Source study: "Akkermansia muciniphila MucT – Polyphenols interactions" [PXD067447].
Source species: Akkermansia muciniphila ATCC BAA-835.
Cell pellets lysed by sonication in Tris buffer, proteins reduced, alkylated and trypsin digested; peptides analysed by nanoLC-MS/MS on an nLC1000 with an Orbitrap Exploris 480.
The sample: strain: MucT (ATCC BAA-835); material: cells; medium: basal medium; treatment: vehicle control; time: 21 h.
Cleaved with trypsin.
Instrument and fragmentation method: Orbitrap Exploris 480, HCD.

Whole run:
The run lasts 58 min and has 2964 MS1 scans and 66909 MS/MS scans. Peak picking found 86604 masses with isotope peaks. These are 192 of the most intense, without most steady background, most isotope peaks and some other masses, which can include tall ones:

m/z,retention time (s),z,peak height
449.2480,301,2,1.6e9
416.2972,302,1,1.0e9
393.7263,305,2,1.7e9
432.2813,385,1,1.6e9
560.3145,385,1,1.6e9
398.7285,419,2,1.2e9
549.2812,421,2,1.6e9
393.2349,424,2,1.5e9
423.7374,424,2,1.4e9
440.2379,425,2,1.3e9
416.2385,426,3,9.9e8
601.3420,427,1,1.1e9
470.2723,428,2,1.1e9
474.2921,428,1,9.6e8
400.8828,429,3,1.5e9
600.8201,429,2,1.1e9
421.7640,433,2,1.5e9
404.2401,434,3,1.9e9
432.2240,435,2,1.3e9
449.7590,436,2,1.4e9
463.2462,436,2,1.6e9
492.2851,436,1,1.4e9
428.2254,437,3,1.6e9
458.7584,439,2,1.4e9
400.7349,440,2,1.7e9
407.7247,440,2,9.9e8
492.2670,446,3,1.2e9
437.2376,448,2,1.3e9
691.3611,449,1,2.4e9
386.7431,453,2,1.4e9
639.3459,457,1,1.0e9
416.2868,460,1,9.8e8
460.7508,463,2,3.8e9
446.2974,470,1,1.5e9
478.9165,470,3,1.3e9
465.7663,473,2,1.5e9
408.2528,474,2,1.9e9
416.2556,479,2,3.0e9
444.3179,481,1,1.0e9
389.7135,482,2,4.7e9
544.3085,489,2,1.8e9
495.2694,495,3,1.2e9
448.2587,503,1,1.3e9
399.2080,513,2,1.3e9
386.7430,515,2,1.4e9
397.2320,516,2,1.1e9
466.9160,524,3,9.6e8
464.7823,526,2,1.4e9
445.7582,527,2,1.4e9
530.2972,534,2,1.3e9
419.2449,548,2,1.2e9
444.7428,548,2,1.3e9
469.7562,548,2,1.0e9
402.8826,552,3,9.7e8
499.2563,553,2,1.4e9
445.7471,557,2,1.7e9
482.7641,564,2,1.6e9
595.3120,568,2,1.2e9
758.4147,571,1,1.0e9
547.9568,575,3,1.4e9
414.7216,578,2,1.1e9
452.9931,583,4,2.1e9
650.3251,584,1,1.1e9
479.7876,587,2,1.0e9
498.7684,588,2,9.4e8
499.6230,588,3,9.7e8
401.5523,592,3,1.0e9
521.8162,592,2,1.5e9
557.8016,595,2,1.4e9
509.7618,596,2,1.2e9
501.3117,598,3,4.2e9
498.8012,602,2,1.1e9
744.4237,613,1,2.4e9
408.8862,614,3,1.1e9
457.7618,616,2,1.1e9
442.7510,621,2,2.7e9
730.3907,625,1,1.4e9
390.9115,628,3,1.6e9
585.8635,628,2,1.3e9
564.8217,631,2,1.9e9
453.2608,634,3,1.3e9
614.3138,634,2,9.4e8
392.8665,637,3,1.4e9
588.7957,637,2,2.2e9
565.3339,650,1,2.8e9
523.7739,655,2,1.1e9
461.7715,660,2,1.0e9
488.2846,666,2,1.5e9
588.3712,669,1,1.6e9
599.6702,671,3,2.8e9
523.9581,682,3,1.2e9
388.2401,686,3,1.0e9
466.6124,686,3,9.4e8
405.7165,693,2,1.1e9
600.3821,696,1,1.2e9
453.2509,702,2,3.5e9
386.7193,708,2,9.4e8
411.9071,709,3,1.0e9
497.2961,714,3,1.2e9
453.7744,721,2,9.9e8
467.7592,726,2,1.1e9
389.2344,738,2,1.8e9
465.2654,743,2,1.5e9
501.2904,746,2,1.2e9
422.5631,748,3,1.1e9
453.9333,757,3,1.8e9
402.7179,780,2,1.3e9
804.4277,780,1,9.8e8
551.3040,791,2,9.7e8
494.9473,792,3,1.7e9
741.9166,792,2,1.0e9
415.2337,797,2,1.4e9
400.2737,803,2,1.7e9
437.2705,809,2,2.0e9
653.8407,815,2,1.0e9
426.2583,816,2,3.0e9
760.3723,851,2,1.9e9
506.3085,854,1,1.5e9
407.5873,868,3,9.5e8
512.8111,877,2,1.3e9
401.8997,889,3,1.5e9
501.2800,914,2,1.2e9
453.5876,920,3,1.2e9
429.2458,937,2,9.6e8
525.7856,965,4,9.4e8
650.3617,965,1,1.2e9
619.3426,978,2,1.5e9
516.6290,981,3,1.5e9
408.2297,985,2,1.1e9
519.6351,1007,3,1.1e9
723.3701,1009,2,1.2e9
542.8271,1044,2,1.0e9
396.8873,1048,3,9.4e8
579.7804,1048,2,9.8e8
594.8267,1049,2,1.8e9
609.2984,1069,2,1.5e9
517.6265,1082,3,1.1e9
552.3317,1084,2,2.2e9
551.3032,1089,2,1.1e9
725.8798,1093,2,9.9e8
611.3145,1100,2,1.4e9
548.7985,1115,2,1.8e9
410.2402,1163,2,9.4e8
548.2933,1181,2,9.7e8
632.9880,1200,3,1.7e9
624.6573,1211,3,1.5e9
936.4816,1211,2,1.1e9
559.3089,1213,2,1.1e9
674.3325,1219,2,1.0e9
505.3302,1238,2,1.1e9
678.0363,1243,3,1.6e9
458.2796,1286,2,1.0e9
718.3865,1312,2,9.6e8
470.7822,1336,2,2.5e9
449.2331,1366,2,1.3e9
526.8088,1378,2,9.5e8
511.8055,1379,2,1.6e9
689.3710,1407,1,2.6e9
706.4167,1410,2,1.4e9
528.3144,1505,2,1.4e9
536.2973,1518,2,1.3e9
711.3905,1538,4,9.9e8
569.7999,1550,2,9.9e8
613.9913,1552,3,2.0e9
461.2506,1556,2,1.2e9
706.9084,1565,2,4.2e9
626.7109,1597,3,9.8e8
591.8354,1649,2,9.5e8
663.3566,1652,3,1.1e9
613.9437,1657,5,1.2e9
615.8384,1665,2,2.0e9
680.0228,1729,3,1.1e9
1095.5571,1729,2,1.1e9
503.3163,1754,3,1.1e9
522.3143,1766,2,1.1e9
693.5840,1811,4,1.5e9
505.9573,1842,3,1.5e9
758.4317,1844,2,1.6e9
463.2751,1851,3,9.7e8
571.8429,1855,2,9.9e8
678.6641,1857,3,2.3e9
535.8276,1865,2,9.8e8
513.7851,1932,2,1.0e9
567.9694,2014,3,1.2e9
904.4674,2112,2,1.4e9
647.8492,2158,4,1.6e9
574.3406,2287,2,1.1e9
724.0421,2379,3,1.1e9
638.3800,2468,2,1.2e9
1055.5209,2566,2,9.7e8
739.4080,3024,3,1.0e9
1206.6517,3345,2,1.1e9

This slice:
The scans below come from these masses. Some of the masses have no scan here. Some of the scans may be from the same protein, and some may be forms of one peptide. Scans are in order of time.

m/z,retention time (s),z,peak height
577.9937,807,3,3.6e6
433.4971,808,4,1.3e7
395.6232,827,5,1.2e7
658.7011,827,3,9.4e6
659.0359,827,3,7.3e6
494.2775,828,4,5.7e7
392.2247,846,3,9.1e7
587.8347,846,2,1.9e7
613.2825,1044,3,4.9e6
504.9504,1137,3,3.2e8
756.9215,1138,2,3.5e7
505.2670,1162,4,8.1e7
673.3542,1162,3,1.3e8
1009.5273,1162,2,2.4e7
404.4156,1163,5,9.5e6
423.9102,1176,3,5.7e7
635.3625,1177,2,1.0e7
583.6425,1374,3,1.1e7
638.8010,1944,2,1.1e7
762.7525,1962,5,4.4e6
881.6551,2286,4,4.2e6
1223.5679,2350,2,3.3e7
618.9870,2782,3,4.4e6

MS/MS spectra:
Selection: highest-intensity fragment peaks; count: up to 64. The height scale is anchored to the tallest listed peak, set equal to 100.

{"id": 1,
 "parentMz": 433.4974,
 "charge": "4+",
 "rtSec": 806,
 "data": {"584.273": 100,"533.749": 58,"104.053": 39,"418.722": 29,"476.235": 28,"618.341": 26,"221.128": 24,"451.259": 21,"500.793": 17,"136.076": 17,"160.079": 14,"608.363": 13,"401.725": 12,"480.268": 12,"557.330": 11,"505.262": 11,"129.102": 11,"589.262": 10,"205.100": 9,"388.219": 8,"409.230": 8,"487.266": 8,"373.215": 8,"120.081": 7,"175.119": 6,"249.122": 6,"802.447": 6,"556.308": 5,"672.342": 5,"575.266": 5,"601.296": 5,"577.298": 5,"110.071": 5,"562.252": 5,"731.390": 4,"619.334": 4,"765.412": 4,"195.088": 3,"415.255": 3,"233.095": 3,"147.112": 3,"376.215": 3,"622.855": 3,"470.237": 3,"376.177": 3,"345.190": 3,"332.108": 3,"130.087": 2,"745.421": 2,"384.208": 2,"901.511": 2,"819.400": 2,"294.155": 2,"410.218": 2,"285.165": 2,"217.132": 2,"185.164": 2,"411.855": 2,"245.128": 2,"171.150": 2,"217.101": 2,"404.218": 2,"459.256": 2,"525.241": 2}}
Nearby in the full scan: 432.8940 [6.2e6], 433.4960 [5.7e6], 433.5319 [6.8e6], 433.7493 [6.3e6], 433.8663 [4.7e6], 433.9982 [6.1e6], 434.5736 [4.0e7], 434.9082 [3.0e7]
Top candidate: NKPFMLVVGHKAPHR (high)
Source protein: Sulfatase (Amuc_1033, B2UQX4)
Marked peaks:
ion	m/z
y1 +R	175.119
y3 +PH	409.230
y4 +A	480.268
y5 +K	608.363
y6 +H	745.421
y6(2+)	373.215
y7 +G	802.447
y7(2+)	401.725
y8 +V	901.511
y8(2+)	451.259
y9(2+) +V	500.793
y10(2+) +L	557.330
y11(2+) +M	622.855
b4	487.266
b6 +ML	731.390
b4-17	470.237
int VGH	294.155
Imm-M	104.053
Imm-H	110.071
Imm-F	120.081
Looks chimeric with: KYADVYPAPGSK/3 at m/z 432.56, with y1 147.112, y4 388.219, y5 459.256, y6 556.308, b5 577.298

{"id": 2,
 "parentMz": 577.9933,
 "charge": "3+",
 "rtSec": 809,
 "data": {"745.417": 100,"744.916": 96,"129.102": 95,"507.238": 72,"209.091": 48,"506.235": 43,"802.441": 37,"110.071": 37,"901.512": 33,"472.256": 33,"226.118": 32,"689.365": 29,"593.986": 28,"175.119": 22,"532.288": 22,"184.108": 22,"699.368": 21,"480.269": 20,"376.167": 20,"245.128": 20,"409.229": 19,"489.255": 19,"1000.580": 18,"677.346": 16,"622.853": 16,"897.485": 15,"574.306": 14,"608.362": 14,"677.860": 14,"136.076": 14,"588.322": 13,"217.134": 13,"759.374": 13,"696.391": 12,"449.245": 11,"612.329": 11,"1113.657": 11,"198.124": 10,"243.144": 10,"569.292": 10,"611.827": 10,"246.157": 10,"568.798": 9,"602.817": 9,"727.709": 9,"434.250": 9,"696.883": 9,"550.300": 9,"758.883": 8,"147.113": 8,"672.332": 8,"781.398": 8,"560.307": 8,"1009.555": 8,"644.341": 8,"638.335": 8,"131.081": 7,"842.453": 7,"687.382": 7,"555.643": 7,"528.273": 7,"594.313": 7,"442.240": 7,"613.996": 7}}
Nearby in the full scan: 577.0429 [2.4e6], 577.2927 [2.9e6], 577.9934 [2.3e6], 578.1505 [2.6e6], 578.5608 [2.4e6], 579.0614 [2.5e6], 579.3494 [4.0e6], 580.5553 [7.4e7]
Top candidate: NKPFMLVVGHKAPHR via the M+1 peak (fairly high)
Source protein: Sulfatase (Amuc_1033, B2UQX4)
Marked peaks:
ion	m/z
y1 +R	175.119
y3 +PH	409.229
y4 +A	480.269
y5 +K	608.362
y6 +H	745.417
y7 +G	802.441
y8 +V	901.512
y9 +V	1000.580
y10 +L	1113.657
y11(2+) +M	622.853
y12(2+) +F	696.391
y13(2+) +P	744.916
b2 +NK	243.144
b2-17	226.118
int PFM	376.167
int HKAP	434.250
int PFML	489.255
int PFMLV	588.322
Imm-H	110.071

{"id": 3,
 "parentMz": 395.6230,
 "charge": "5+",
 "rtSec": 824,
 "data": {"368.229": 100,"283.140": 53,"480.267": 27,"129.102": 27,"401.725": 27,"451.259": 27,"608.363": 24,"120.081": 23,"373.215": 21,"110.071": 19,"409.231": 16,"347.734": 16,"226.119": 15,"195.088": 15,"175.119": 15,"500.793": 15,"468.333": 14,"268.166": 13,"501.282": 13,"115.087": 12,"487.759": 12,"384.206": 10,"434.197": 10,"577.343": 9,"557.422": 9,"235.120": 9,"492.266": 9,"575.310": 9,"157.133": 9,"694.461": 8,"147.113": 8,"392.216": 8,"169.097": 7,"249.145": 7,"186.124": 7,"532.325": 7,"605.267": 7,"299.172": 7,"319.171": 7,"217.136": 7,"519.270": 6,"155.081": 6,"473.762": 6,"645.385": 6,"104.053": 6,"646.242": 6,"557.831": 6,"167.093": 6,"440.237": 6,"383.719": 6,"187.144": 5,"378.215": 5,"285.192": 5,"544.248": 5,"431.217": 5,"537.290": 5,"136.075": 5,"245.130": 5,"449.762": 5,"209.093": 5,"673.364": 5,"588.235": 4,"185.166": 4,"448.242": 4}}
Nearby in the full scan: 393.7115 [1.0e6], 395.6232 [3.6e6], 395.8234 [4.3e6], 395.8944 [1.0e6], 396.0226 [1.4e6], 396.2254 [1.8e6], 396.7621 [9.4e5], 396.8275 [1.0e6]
Against scan 1, the neutral mass is about 243.12 Da heavier. The peaks in common include scan 1's y1, y3, y4, y5, y6(2+), y7(2+), y8(2+) and y9(2+).
Top candidate: DKNKPFMLVVGHKAPHR (high)
Source protein: Sulfatase (Amuc_1033, B2UQX4)
Marked peaks:
ion	m/z
y1 +R	175.119
y3 +PH	409.231
y4 +A	480.267
y5 +K	608.363
y6(2+) +H	373.215
y6(3+)	249.145
y7(2+) +G	401.725
y8(2+) +V	451.259
y9(2+) +V	500.793
b7(2+)	431.217
b8(2+) +L	487.759
b9(2+) +V	537.290
b2-18	226.119
precursor-17(5+)	392.216
Imm-M	104.053
Imm-H	110.071
Imm-F	120.081

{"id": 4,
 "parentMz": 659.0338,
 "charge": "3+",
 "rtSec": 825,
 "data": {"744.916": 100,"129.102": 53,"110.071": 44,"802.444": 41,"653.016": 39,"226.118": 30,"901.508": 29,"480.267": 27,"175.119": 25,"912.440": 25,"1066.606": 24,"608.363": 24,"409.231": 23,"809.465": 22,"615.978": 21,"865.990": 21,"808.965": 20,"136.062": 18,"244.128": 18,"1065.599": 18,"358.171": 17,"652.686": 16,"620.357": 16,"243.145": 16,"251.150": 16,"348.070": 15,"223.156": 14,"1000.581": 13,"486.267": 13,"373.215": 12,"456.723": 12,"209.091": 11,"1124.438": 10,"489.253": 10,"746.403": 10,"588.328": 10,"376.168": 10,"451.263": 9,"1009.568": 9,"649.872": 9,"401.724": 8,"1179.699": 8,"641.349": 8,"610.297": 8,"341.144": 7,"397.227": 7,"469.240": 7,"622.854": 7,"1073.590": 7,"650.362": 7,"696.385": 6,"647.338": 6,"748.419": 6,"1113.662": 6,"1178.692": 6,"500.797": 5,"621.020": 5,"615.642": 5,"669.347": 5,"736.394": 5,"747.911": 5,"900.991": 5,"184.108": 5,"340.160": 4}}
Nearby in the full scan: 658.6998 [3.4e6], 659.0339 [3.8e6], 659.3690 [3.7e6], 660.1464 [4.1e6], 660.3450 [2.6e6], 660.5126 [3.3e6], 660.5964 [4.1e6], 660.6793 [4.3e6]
Top candidate: DKNKPFMLVVGHKAPHR via the M+1 peak (fairly high)
Source protein: Sulfatase (Amuc_1033, B2UQX4)
Marked peaks:
ion	m/z
y1 +R	175.119
y3 +PH	409.231
y4 +A	480.267
y5 +K	608.363
y6(2+) +H	373.215
y7 +G	802.444
y7(2+)	401.724
y8 +V	901.508
y8(2+)	451.263
y9 +V	1000.581
y9(2+)	500.797
y10 +L	1113.662
y11(2+) +M	622.854
y12(2+) +F	696.385
y13(2+) +P	744.916
y14(2+) +K	808.965
y15(2+) +N	865.990
y16(3+) +K	620.357
b2 +DK	244.128
b3 +N	358.171
b4 +K	486.267
b9	1073.590
b13(2+)	747.911
y13-17(2+)	736.394
b2-18	226.118
b3-18	340.160
b3-17	341.144
b4-17	469.240
precursor-17(3+)	653.016
int KN	243.145
int PFM	376.168
int PFML	489.253
Imm-H	110.071
b13(2+)+i	748.419
y14(2+)+i	809.465

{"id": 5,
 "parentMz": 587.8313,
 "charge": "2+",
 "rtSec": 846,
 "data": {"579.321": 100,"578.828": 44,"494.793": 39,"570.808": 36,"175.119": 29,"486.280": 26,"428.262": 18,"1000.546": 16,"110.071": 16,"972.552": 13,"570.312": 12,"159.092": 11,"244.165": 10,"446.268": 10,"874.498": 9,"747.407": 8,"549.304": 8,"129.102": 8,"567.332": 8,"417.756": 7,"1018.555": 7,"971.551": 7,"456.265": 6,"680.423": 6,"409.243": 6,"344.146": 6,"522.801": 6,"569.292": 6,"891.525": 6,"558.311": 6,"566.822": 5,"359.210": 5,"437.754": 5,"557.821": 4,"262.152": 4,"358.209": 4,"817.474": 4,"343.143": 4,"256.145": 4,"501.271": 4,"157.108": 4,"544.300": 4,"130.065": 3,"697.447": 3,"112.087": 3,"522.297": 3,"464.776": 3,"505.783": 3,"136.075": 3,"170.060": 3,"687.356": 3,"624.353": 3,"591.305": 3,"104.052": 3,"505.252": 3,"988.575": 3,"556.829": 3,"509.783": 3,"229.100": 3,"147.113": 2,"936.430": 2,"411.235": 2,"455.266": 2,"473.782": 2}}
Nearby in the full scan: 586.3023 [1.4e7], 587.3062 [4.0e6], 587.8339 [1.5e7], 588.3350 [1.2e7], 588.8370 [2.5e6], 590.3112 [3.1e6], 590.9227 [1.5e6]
Top candidate: WPGHIRPGVR (high)
Source protein: Sulfatase (Amuc_1033, B2UQX4)
Marked peaks:
ion	m/z
y1 +R	175.119
y4 +PGV	428.262
y6 +IR	697.447
y7(2+) +H	417.756
y8 +G	891.525
y8(2+)	446.268
y9 +P	988.575
y9(2+)	494.793
b5	591.305
b6 +R	747.407
b9 +PGV	1000.546
y1-18	157.108
y4-17	411.235
y5-17	567.332
y6-17	680.423
y7-17	817.474
y7-17(2+)	409.243
y8-17	874.498
y8-17(2+)	437.754
y9-17	971.551
y9-17(2+)	486.280
a2	256.145
a9	972.552
precursor-18(2+)	578.828
precursor-17(2+)	579.321
Imm-H	110.071
Imm-R-17	112.087
Imm-W	159.092

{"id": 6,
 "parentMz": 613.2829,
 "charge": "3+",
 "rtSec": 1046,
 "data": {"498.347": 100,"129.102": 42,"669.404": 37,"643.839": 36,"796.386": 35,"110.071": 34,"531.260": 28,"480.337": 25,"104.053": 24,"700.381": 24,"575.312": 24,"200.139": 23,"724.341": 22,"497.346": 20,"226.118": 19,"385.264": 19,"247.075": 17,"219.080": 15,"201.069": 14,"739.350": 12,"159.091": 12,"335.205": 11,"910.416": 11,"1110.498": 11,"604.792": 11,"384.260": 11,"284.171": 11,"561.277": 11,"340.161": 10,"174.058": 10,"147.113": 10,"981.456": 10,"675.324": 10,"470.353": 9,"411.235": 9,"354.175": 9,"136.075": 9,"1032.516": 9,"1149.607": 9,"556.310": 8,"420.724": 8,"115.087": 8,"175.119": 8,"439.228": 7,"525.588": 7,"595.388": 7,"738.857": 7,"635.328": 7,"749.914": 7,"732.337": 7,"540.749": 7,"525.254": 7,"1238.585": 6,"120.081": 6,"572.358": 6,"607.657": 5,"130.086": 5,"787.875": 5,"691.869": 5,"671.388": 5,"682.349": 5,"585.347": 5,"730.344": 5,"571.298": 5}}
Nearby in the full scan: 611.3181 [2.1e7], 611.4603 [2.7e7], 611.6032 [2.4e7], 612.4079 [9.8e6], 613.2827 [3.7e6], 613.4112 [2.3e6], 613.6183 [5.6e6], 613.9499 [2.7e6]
Top candidate: MDPQQKEAWYNYHK (high)
Source protein: Sulfatase (Amuc_1033, B2UQX4)
Marked peaks:
ion	m/z
y1 +K	147.113
y2 +H	284.171
y4 +NY	561.277
y5 +Y	724.341
y6 +W	910.416
y7 +A	981.456
y8 +E	1110.498
y9 +K	1238.585
y12(2+) +PQQ	796.386
y12(3+)	531.260
b2 +MD	247.075
y1-18	129.102
y1-17	130.086
y11-18(2+)	738.857
y11-17(2+)	739.350
y12-17(2+)	787.875
a2	219.080
int PQQ	354.175
int PQQKEA	682.349
Imm-M	104.053
Imm-H	110.071
Imm-Y	136.075
Imm-W	159.091

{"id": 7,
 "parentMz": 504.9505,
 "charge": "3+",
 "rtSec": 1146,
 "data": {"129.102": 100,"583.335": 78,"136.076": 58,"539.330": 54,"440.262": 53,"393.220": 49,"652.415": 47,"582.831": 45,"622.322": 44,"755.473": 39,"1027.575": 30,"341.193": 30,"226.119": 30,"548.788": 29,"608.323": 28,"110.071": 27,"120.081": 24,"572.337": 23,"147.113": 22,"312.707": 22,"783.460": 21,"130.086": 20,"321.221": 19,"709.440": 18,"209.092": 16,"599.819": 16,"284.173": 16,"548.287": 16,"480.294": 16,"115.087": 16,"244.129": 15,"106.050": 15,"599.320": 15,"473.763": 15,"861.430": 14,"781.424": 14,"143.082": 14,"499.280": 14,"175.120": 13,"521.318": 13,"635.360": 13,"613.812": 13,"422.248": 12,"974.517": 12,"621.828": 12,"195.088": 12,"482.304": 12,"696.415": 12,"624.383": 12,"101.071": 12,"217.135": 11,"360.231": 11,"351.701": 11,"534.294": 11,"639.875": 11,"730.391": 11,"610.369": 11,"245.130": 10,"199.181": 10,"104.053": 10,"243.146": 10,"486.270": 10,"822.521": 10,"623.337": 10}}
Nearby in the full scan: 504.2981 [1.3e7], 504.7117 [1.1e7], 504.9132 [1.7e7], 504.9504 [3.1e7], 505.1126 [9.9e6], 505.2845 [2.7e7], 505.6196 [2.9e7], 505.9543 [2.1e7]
Top candidate: DKNKPFMLVVGHK (high)
Source protein: Sulfatase (Amuc_1033, B2UQX4)
Marked peaks:
ion	m/z
y1 +K	147.113
y2 +H	284.173
y3 +G	341.193
y4 +V	440.262
y5 +V	539.330
y6 +L	652.415
y7 +M	783.460
y9 +PF	1027.575
y11(2+) +NK	635.360
b2 +DK	244.129
b4 +NK	486.270
b6 +PF	730.391
b7 +M	861.430
b8 +L	974.517
y1-18	129.102
y1-17	130.086
y4-18	422.248
b2-18	226.119
precursor-17(3+)	499.280
Imm-M	104.053
Imm-H	110.071
Imm-F	120.081

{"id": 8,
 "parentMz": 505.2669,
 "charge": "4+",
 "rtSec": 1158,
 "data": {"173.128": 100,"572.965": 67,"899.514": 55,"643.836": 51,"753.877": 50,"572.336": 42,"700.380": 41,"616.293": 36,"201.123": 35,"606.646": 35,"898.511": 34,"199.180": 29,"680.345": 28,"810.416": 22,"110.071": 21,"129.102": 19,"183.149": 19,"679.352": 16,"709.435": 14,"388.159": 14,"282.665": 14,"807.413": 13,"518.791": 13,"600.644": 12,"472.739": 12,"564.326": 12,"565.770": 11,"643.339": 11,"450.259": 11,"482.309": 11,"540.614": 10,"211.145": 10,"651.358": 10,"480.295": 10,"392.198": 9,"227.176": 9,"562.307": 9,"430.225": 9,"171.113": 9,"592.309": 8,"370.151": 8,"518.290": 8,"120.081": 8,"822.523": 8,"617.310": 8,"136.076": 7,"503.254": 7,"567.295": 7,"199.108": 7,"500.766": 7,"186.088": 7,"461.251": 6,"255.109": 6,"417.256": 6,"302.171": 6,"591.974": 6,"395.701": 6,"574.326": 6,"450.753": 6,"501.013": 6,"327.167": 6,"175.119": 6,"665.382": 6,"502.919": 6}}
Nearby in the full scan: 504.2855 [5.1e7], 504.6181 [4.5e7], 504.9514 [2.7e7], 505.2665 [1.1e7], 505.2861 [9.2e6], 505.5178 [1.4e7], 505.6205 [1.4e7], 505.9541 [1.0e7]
Top candidate: SLTPLFKTGEHQDFKNR (high)
Source protein: Sulfatase (Amuc_1033, B2UQX4)
Marked peaks:
ion	m/z
y1 +R	175.119
y3 +KN	417.256
y4 +F	564.326
y4(2+)	282.665
y5 +D	679.352
y6 +Q	807.413
y7(2+) +H	472.739
y9(2+) +GE	565.770
y10(2+) +T	616.293
y11(2+) +K	680.345
y12(2+) +F	753.877
y12(3+)	502.919
y13(2+) +L	810.416
y13(3+)	540.614
y14(3+) +P	572.965
y15(3+) +T	606.646
b2 +SL	201.123
b3 +T	302.171
a2	173.128
precursor-18(4+)	500.766
precursor-17(4+)	501.013
int TP-28	171.113
int PL-28	183.149
int TP	199.108
int PL	211.145
Imm-H	110.071
Imm-F	120.081
y12(3+)+i	503.254

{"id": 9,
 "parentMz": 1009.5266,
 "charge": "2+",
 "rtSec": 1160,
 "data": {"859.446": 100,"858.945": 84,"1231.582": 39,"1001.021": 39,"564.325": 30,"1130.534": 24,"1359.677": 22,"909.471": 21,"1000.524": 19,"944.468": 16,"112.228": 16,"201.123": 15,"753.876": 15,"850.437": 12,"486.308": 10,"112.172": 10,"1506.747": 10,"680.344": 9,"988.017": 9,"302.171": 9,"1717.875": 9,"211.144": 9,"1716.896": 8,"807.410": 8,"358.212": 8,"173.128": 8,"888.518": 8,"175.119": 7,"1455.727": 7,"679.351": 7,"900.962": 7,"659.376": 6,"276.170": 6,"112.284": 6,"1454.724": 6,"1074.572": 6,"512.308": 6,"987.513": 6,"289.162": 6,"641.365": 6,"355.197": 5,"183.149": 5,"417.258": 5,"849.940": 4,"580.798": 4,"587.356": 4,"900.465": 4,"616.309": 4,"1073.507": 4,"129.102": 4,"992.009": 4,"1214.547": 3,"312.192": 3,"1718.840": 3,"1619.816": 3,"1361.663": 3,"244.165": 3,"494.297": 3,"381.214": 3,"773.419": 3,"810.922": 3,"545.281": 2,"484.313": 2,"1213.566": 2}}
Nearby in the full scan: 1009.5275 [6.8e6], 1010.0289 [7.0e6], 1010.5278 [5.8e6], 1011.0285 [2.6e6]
The same neutral mass as scan 8, at another charge and at about the same time. Shared peaks include that scan's b3, y1, y3, y4, y5, y6, y11(2+) and y12(2+).
Top candidate: SLTPLFKTGEHQDFKNR (high)
Source protein: Sulfatase (Amuc_1033, B2UQX4)
Marked peaks:
ion	m/z
y1 +R	175.119
y2 +N	289.162
y3 +K	417.258
y4 +F	564.325
y5 +D	679.351
y6 +Q	807.410
y7 +H	944.468
y8 +E	1073.507
y9 +G	1130.534
y10 +T	1231.582
y11 +K	1359.677
y11(2+)	680.344
y12 +F	1506.747
y12(2+)	753.876
y13 +L	1619.816
y14 +P	1716.896
y14(2+)	858.945
y15(2+) +T	909.471
b2 +SL	201.123
b3 +T	302.171
b5 +PL	512.308
b6 +F	659.376
b8 +KT	888.518
b13	1454.724
y10-18	1213.566
y10-17	1214.547
y14-18(2+)	849.940
y14-17(2+)	850.437
y15-18(2+)	900.465
y15-17(2+)	900.962
b4-18	381.214
b5-18	494.297
b6-18	641.365
a2	173.128
a5	484.313
precursor-18(2+)	1000.524
precursor-17(2+)	1001.021
int PL-28	183.149
int PL	211.144
int FK	276.170
int LTP	312.192
int PLF	358.212
int PLFK	486.308
int PLFKT	587.356
y14(2+)+i	859.446
b13+i	1455.727

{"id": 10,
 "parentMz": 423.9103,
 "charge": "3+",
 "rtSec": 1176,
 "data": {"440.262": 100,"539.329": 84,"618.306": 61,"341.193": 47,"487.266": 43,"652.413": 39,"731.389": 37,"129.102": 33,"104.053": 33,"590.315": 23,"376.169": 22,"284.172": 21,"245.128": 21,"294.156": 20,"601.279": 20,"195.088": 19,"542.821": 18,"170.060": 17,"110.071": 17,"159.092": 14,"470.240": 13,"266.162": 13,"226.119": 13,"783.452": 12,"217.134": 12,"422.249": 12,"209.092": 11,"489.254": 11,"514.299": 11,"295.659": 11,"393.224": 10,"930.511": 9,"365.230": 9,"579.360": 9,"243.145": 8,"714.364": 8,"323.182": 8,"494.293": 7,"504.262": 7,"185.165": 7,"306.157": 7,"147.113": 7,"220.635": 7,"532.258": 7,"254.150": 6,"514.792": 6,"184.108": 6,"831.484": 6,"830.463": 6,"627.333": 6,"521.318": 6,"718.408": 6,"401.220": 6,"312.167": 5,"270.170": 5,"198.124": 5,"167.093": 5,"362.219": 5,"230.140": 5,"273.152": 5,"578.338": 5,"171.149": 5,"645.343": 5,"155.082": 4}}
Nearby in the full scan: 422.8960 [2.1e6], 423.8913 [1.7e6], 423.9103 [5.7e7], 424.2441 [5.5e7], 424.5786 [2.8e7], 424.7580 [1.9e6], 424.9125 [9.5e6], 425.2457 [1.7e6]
Against scan 7, this peptide measures about 243.12 Da lighter. Recurring here: scan 7's y1, y2, y3, y4, y5, y6 and y7. Moved by the same mass: scan 7's b4 to 243.145 (b2 here), b6 to 487.266 (b4 here), b7 to 618.306 (b5 here), b8 to 731.389 (b6 here).
Top candidate: NKPFMLVVGHK (high)
Source protein: Sulfatase (Amuc_1033, B2UQX4)
Marked peaks:
ion	m/z
y1 +K	147.113
y2 +H	284.172
y3 +G	341.193
y4 +V	440.262
y4(2+)	220.635
y5 +V	539.329
y5(2+)	270.170
y6 +L	652.413
y7 +M	783.452
y10(2+) +KPF	578.338
b2 +NK	243.145
b4 +PF	487.266
b5 +M	618.306
b6 +L	731.389
b7 +V	830.463
y1-18	129.102
y2-18	266.162
y3-18	323.182
y4-18	422.249
b2-17	226.119
b4-17	470.240
b5-17	601.279
b6-17	714.364
a5	590.315
int GH-28	167.093
int GH	195.088
int PF-28	217.134
int PF	245.128
int VGH	294.156
int PFM	376.169
int VVGH	393.224
int PFML	489.254
int KPFM	504.262
Imm-M	104.053
Imm-H	110.071

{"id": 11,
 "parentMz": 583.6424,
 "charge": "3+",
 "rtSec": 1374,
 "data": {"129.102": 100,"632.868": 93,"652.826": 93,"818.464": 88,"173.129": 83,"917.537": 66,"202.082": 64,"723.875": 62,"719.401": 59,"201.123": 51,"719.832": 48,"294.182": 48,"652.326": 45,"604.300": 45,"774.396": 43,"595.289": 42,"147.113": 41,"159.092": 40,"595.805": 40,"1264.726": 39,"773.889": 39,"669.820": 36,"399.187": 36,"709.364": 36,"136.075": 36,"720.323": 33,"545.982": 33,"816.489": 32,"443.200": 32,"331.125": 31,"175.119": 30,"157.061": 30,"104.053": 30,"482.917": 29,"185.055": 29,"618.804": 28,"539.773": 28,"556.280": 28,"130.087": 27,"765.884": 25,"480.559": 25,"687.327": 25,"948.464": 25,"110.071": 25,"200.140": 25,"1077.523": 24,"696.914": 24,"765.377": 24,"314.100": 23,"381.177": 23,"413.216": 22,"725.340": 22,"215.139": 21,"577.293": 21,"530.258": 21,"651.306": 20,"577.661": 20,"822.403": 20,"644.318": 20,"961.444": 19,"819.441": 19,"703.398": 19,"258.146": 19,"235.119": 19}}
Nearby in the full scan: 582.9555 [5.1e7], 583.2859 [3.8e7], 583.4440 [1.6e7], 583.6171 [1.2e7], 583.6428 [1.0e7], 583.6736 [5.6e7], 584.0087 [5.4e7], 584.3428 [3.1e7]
Top candidate: SLTPLFKTGEHQDFK via the M+1 peak (fairly high)
Source protein: Sulfatase (Amuc_1033, B2UQX4)
Marked peaks:
ion	m/z
y1 +K	147.113
y2 +F	294.182
y8	961.444
y10(2+) +FK	618.804
y12(2+) +PL	723.875
y12(3+)	482.917
y13(2+) +T	774.396
b2 +SL	201.123
y1-18	129.102
y1-17	130.087
y13-17(2+)	765.884
a2	173.129
Imm-H	110.071

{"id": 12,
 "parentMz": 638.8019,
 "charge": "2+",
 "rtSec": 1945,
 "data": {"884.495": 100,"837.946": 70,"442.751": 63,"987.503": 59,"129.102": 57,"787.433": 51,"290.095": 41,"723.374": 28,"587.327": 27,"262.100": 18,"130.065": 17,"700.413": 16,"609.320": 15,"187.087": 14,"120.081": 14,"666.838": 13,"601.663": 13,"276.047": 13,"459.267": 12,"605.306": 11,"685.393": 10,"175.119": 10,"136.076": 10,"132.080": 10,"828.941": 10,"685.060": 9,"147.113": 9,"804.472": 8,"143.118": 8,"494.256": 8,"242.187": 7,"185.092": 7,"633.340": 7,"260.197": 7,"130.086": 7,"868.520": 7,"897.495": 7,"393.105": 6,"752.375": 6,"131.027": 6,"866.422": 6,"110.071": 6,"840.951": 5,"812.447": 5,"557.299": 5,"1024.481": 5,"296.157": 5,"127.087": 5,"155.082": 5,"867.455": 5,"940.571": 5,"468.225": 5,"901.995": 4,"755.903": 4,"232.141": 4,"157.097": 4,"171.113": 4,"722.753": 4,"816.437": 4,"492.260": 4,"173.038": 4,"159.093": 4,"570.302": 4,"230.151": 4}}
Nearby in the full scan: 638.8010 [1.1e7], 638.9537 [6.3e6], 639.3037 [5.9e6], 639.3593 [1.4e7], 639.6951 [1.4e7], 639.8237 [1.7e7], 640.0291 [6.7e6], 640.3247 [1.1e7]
Top candidate: CWCPSIQNLGR (high)
Source protein: Sulfatase (Amuc_1033, B2UQX4)
Marked peaks:
ion	m/z
y1 +R	175.119
y2 +G	232.141
y4 +NL	459.267
y5 +Q	587.327
y6 +I	700.413
y8 +PS	884.495
y8(2+)	442.751
y9 +C	987.503
y9(2+)	494.256
b2 +CW	290.095
b3 +C	393.105
y5-17	570.302
a2	262.100
int LG-28	143.118
int PS-28	157.097
int LG	171.113
int PS	185.092
Imm-W	159.093

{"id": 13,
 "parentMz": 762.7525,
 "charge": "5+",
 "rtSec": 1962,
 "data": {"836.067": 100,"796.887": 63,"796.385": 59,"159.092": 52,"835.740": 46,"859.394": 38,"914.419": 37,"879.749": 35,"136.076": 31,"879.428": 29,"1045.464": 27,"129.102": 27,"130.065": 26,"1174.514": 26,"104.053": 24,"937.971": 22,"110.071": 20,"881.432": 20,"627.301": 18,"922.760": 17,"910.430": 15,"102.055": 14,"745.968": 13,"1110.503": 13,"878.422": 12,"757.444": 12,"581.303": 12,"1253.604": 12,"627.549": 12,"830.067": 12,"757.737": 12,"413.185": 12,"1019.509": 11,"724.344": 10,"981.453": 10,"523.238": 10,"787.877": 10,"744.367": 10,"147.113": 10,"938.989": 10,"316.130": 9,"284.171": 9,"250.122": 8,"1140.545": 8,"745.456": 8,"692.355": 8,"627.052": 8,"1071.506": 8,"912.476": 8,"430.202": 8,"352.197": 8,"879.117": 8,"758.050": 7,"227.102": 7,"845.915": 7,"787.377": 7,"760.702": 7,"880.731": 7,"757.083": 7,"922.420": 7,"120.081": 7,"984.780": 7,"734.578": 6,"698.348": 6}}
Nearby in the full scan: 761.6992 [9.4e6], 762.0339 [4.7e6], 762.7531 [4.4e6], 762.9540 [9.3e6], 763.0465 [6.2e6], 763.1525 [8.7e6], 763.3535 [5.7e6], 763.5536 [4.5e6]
Against scan 6, this peptide measures about 1971.90 Da heavier. The peaks in common include that scan's y1, y2, y5, y6, y7, y8 and y12(2+).
Top candidate: TLHTQYDWEMPEWVRMDPQQKEAWYNYHK (high)
Source protein: Sulfatase (Amuc_1033, B2UQX4)
Marked peaks:
ion	m/z
y1 +K	147.113
y2 +H	284.171
y5 +YNY	724.344
y6 +W	910.430
y7 +A	981.453
y8 +E	1110.503
y12(2+)	796.385
y16(3+)	698.348
y19(3+) +PEW	835.740
y20(3+) +M	879.428
y21(3+) +E	922.420
b3 +TLH	352.197
b5 +TQ	581.303
b6 +Y	744.367
b7 +D	859.394
b7(2+)	430.202
b8 +W	1045.464
b8(2+)	523.238
b9 +E	1174.514
y1-18	129.102
y12-18(2+)	787.377
y12-17(2+)	787.877
int PE	227.102
int WE	316.130
Imm-E	102.055
Imm-M	104.053
Imm-H	110.071
Imm-Y	136.076
Imm-W	159.092
y12(2+)+i	796.887
y19(3+)+i	836.067
y21(3+)+i	922.760

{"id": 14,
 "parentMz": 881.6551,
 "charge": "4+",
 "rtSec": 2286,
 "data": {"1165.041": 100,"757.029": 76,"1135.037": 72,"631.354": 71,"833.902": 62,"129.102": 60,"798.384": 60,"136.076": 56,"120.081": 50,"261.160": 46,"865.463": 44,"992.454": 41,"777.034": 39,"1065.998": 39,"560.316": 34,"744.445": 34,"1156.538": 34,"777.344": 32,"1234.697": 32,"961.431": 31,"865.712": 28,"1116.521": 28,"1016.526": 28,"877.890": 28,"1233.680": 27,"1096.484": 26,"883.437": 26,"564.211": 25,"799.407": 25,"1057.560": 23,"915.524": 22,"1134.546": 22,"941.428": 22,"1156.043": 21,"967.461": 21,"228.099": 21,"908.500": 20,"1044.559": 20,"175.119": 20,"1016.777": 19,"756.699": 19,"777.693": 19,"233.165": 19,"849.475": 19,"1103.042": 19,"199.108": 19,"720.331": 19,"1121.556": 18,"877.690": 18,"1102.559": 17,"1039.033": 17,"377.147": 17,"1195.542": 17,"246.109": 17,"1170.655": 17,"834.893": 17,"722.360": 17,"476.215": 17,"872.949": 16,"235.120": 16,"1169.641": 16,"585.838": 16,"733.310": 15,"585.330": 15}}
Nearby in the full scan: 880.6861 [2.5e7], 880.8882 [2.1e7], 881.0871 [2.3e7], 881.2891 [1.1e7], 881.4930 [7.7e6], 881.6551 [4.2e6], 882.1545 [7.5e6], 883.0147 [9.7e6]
Top candidate: SSAMVQELDYAPTFCDVAGVNTKENMNTFQGR (high)
Source protein: Sulfatase (Amuc_1033, B2UQX4)
Marked peaks:
ion	m/z
y1 +R	175.119
y6	722.360
y9 +ENM	1096.484
y14(2+)	798.384
y15(2+) +A	833.902
y16(2+) +V	883.437
y18(2+) +CD	992.454
y19(2+) +F	1065.998
y20(2+) +T	1116.521
y21(2+) +P	1165.041
y21(3+)	777.034
b3 +SSA	246.109
b4 +M	377.147
b5 +V	476.215
b9	961.431
b11 +YA	1195.542
y21-18(2+)	1156.043
b3-18	228.099
int PT	199.108
int PTFCD	564.211
Imm-F	120.081
Imm-Y	136.076
y21-18(2+)+i	1156.538

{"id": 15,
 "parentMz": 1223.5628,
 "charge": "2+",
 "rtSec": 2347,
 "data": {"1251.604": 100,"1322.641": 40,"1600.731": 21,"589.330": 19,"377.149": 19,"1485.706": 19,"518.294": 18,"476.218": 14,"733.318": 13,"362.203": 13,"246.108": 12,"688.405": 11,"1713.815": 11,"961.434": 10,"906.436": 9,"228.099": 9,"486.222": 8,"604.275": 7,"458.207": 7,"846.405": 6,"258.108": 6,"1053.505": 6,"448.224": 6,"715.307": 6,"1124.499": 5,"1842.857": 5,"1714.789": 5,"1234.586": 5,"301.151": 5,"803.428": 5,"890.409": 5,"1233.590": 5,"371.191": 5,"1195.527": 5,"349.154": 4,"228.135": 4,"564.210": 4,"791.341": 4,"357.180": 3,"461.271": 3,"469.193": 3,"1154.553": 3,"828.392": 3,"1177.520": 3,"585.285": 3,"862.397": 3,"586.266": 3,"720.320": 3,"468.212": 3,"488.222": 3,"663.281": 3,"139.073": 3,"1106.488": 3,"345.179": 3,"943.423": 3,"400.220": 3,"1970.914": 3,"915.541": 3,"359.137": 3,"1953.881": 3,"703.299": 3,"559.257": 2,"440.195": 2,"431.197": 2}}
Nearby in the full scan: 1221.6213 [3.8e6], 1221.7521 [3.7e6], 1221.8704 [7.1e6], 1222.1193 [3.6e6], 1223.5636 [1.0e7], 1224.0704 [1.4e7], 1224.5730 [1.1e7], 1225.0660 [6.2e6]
Compared with scan 14, this peptide measures about 1077.48 Da lighter. Recurring here: that scan's b3, b4, b5, b9 and b11.
Top candidate: SSAMVQELDYAPTFCDVAGVNTK (high)
Source protein: Sulfatase (Amuc_1033, B2UQX4)
Marked peaks:
ion	m/z
y3 +NTK	362.203
y4 +V	461.271
y5 +G	518.294
y6 +A	589.330
y7 +V	688.405
y8 +D	803.428
y9 +C	906.436
y10 +F	1053.505
y11 +T	1154.553
y12 +P	1251.604
y13 +A	1322.641
y14 +Y	1485.706
y15 +D	1600.731
y16 +L	1713.815
y17 +E	1842.857
y18 +Q	1970.914
b3 +SSA	246.108
b4 +M	377.149
b5 +V	476.218
b6 +Q	604.275
b7 +E	733.318
b8 +L	846.405
b9 +D	961.434
b10 +Y	1124.499
b11 +A	1195.527
y3-17	345.179
y12-18	1233.590
y12-17	1234.586
y18-17	1953.881
b3-18	228.099
b4-18	359.137
b5-18	458.207
b6-18	586.266
b7-18	715.307
b8-18	828.392
b9-18	943.423
b10-18	1106.488
b11-18	1177.520
a4	349.154
a5	448.224
int VQ	228.135
int QE	258.108
int QEL	371.191
int QELD	486.222
int PTFCD	564.210
int PTFCDV	663.281

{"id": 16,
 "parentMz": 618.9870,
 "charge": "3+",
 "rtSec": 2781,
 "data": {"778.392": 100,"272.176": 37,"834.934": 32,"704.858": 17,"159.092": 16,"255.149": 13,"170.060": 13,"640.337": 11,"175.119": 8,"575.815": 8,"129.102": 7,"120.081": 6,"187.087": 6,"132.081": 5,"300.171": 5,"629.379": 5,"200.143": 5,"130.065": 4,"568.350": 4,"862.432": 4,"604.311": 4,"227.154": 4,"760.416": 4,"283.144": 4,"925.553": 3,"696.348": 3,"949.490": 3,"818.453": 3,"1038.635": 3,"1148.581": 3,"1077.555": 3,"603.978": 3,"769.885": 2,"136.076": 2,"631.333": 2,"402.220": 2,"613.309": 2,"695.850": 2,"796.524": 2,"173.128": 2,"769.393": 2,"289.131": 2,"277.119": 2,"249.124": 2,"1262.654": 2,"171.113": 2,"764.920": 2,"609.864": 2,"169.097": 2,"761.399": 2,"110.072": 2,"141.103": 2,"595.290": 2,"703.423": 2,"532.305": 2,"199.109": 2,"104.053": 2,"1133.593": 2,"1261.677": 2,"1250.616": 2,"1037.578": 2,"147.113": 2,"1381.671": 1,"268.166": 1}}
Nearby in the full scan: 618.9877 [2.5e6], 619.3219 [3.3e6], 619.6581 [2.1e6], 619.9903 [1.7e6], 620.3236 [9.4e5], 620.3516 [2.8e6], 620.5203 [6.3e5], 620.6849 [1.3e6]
Top candidate: WIFEESFRMPLIMR (high)
Source protein: Sulfatase (Amuc_1033, B2UQX4)
Marked peaks:
ion	m/z
y1 +R	175.119
y5	629.379
y6 +M	760.416
y8(2+) +FR	532.305
y9(2+) +S	575.815
y10(2+) +E	640.337
y11(2+) +E	704.858
y12(2+) +F	778.392
y13(2+) +I	834.934
b2 +WI	300.171
y2-17	289.131
y3-17	402.220
y9-17	1133.593
y10-18(2+)	631.333
y11-18(2+)	695.850
y11-17(2+)	696.348
y12-18(2+)	769.393
y12-17(2+)	769.885
a2	272.176
precursor-17(3+)	613.309
int FE-28	249.124
int FE	277.119
Imm-M	104.053
Imm-F	120.081
Imm-W	159.092

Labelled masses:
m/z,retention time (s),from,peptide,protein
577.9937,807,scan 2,NKPFMLVVGHKAPHR via the M+1 peak,Sulfatase (B2UQX4)
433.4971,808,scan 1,NKPFMLVVGHKAPHR,Sulfatase (B2UQX4)
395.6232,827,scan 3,DKNKPFMLVVGHKAPHR,Sulfatase (B2UQX4)
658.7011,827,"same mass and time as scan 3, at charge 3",DKNKPFMLVVGHKAPHR,Sulfatase (B2UQX4)
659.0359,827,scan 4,DKNKPFMLVVGHKAPHR via the M+1 peak,Sulfatase (B2UQX4)
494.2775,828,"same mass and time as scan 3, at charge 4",DKNKPFMLVVGHKAPHR,Sulfatase (B2UQX4)
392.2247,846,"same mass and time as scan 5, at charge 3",WPGHIRPGVR,Sulfatase (B2UQX4)
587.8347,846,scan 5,WPGHIRPGVR,Sulfatase (B2UQX4)
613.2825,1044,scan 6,MDPQQKEAWYNYHK,Sulfatase (B2UQX4)
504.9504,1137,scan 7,DKNKPFMLVVGHK,Sulfatase (B2UQX4)
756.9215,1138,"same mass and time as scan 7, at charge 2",DKNKPFMLVVGHK,Sulfatase (B2UQX4)
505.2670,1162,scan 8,SLTPLFKTGEHQDFKNR,Sulfatase (B2UQX4)
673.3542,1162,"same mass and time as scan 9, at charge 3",SLTPLFKTGEHQDFKNR,Sulfatase (B2UQX4)
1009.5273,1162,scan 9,SLTPLFKTGEHQDFKNR,Sulfatase (B2UQX4)
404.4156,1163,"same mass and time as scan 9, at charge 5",SLTPLFKTGEHQDFKNR,Sulfatase (B2UQX4)
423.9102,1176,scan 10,NKPFMLVVGHK,Sulfatase (B2UQX4)
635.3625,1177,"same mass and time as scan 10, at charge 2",NKPFMLVVGHK,Sulfatase (B2UQX4)
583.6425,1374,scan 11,SLTPLFKTGEHQDFK via the M+1 peak,Sulfatase (B2UQX4)
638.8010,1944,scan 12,CWCPSIQNLGR,Sulfatase (B2UQX4)
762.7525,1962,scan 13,TLHTQYDWEMPEWVRMDPQQKEAWYNYHK,Sulfatase (B2UQX4)
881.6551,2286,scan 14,SSAMVQELDYAPTFCDVAGVNTKENMNTFQGR,Sulfatase (B2UQX4)
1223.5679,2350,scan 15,SSAMVQELDYAPTFCDVAGVNTK,Sulfatase (B2UQX4)
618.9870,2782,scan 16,WIFEESFRMPLIMR,Sulfatase (B2UQX4)

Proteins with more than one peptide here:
- Scans 1, 2, 3, 4, 5, 6, 7, 8, 9, 10, 11, 12, 13, 14, 15 and 16: 13 peptides of Sulfatase (Amuc_1033, B2UQX4). These scans cover residues 206-233, 297-325 and 407-479 of its 581 residues.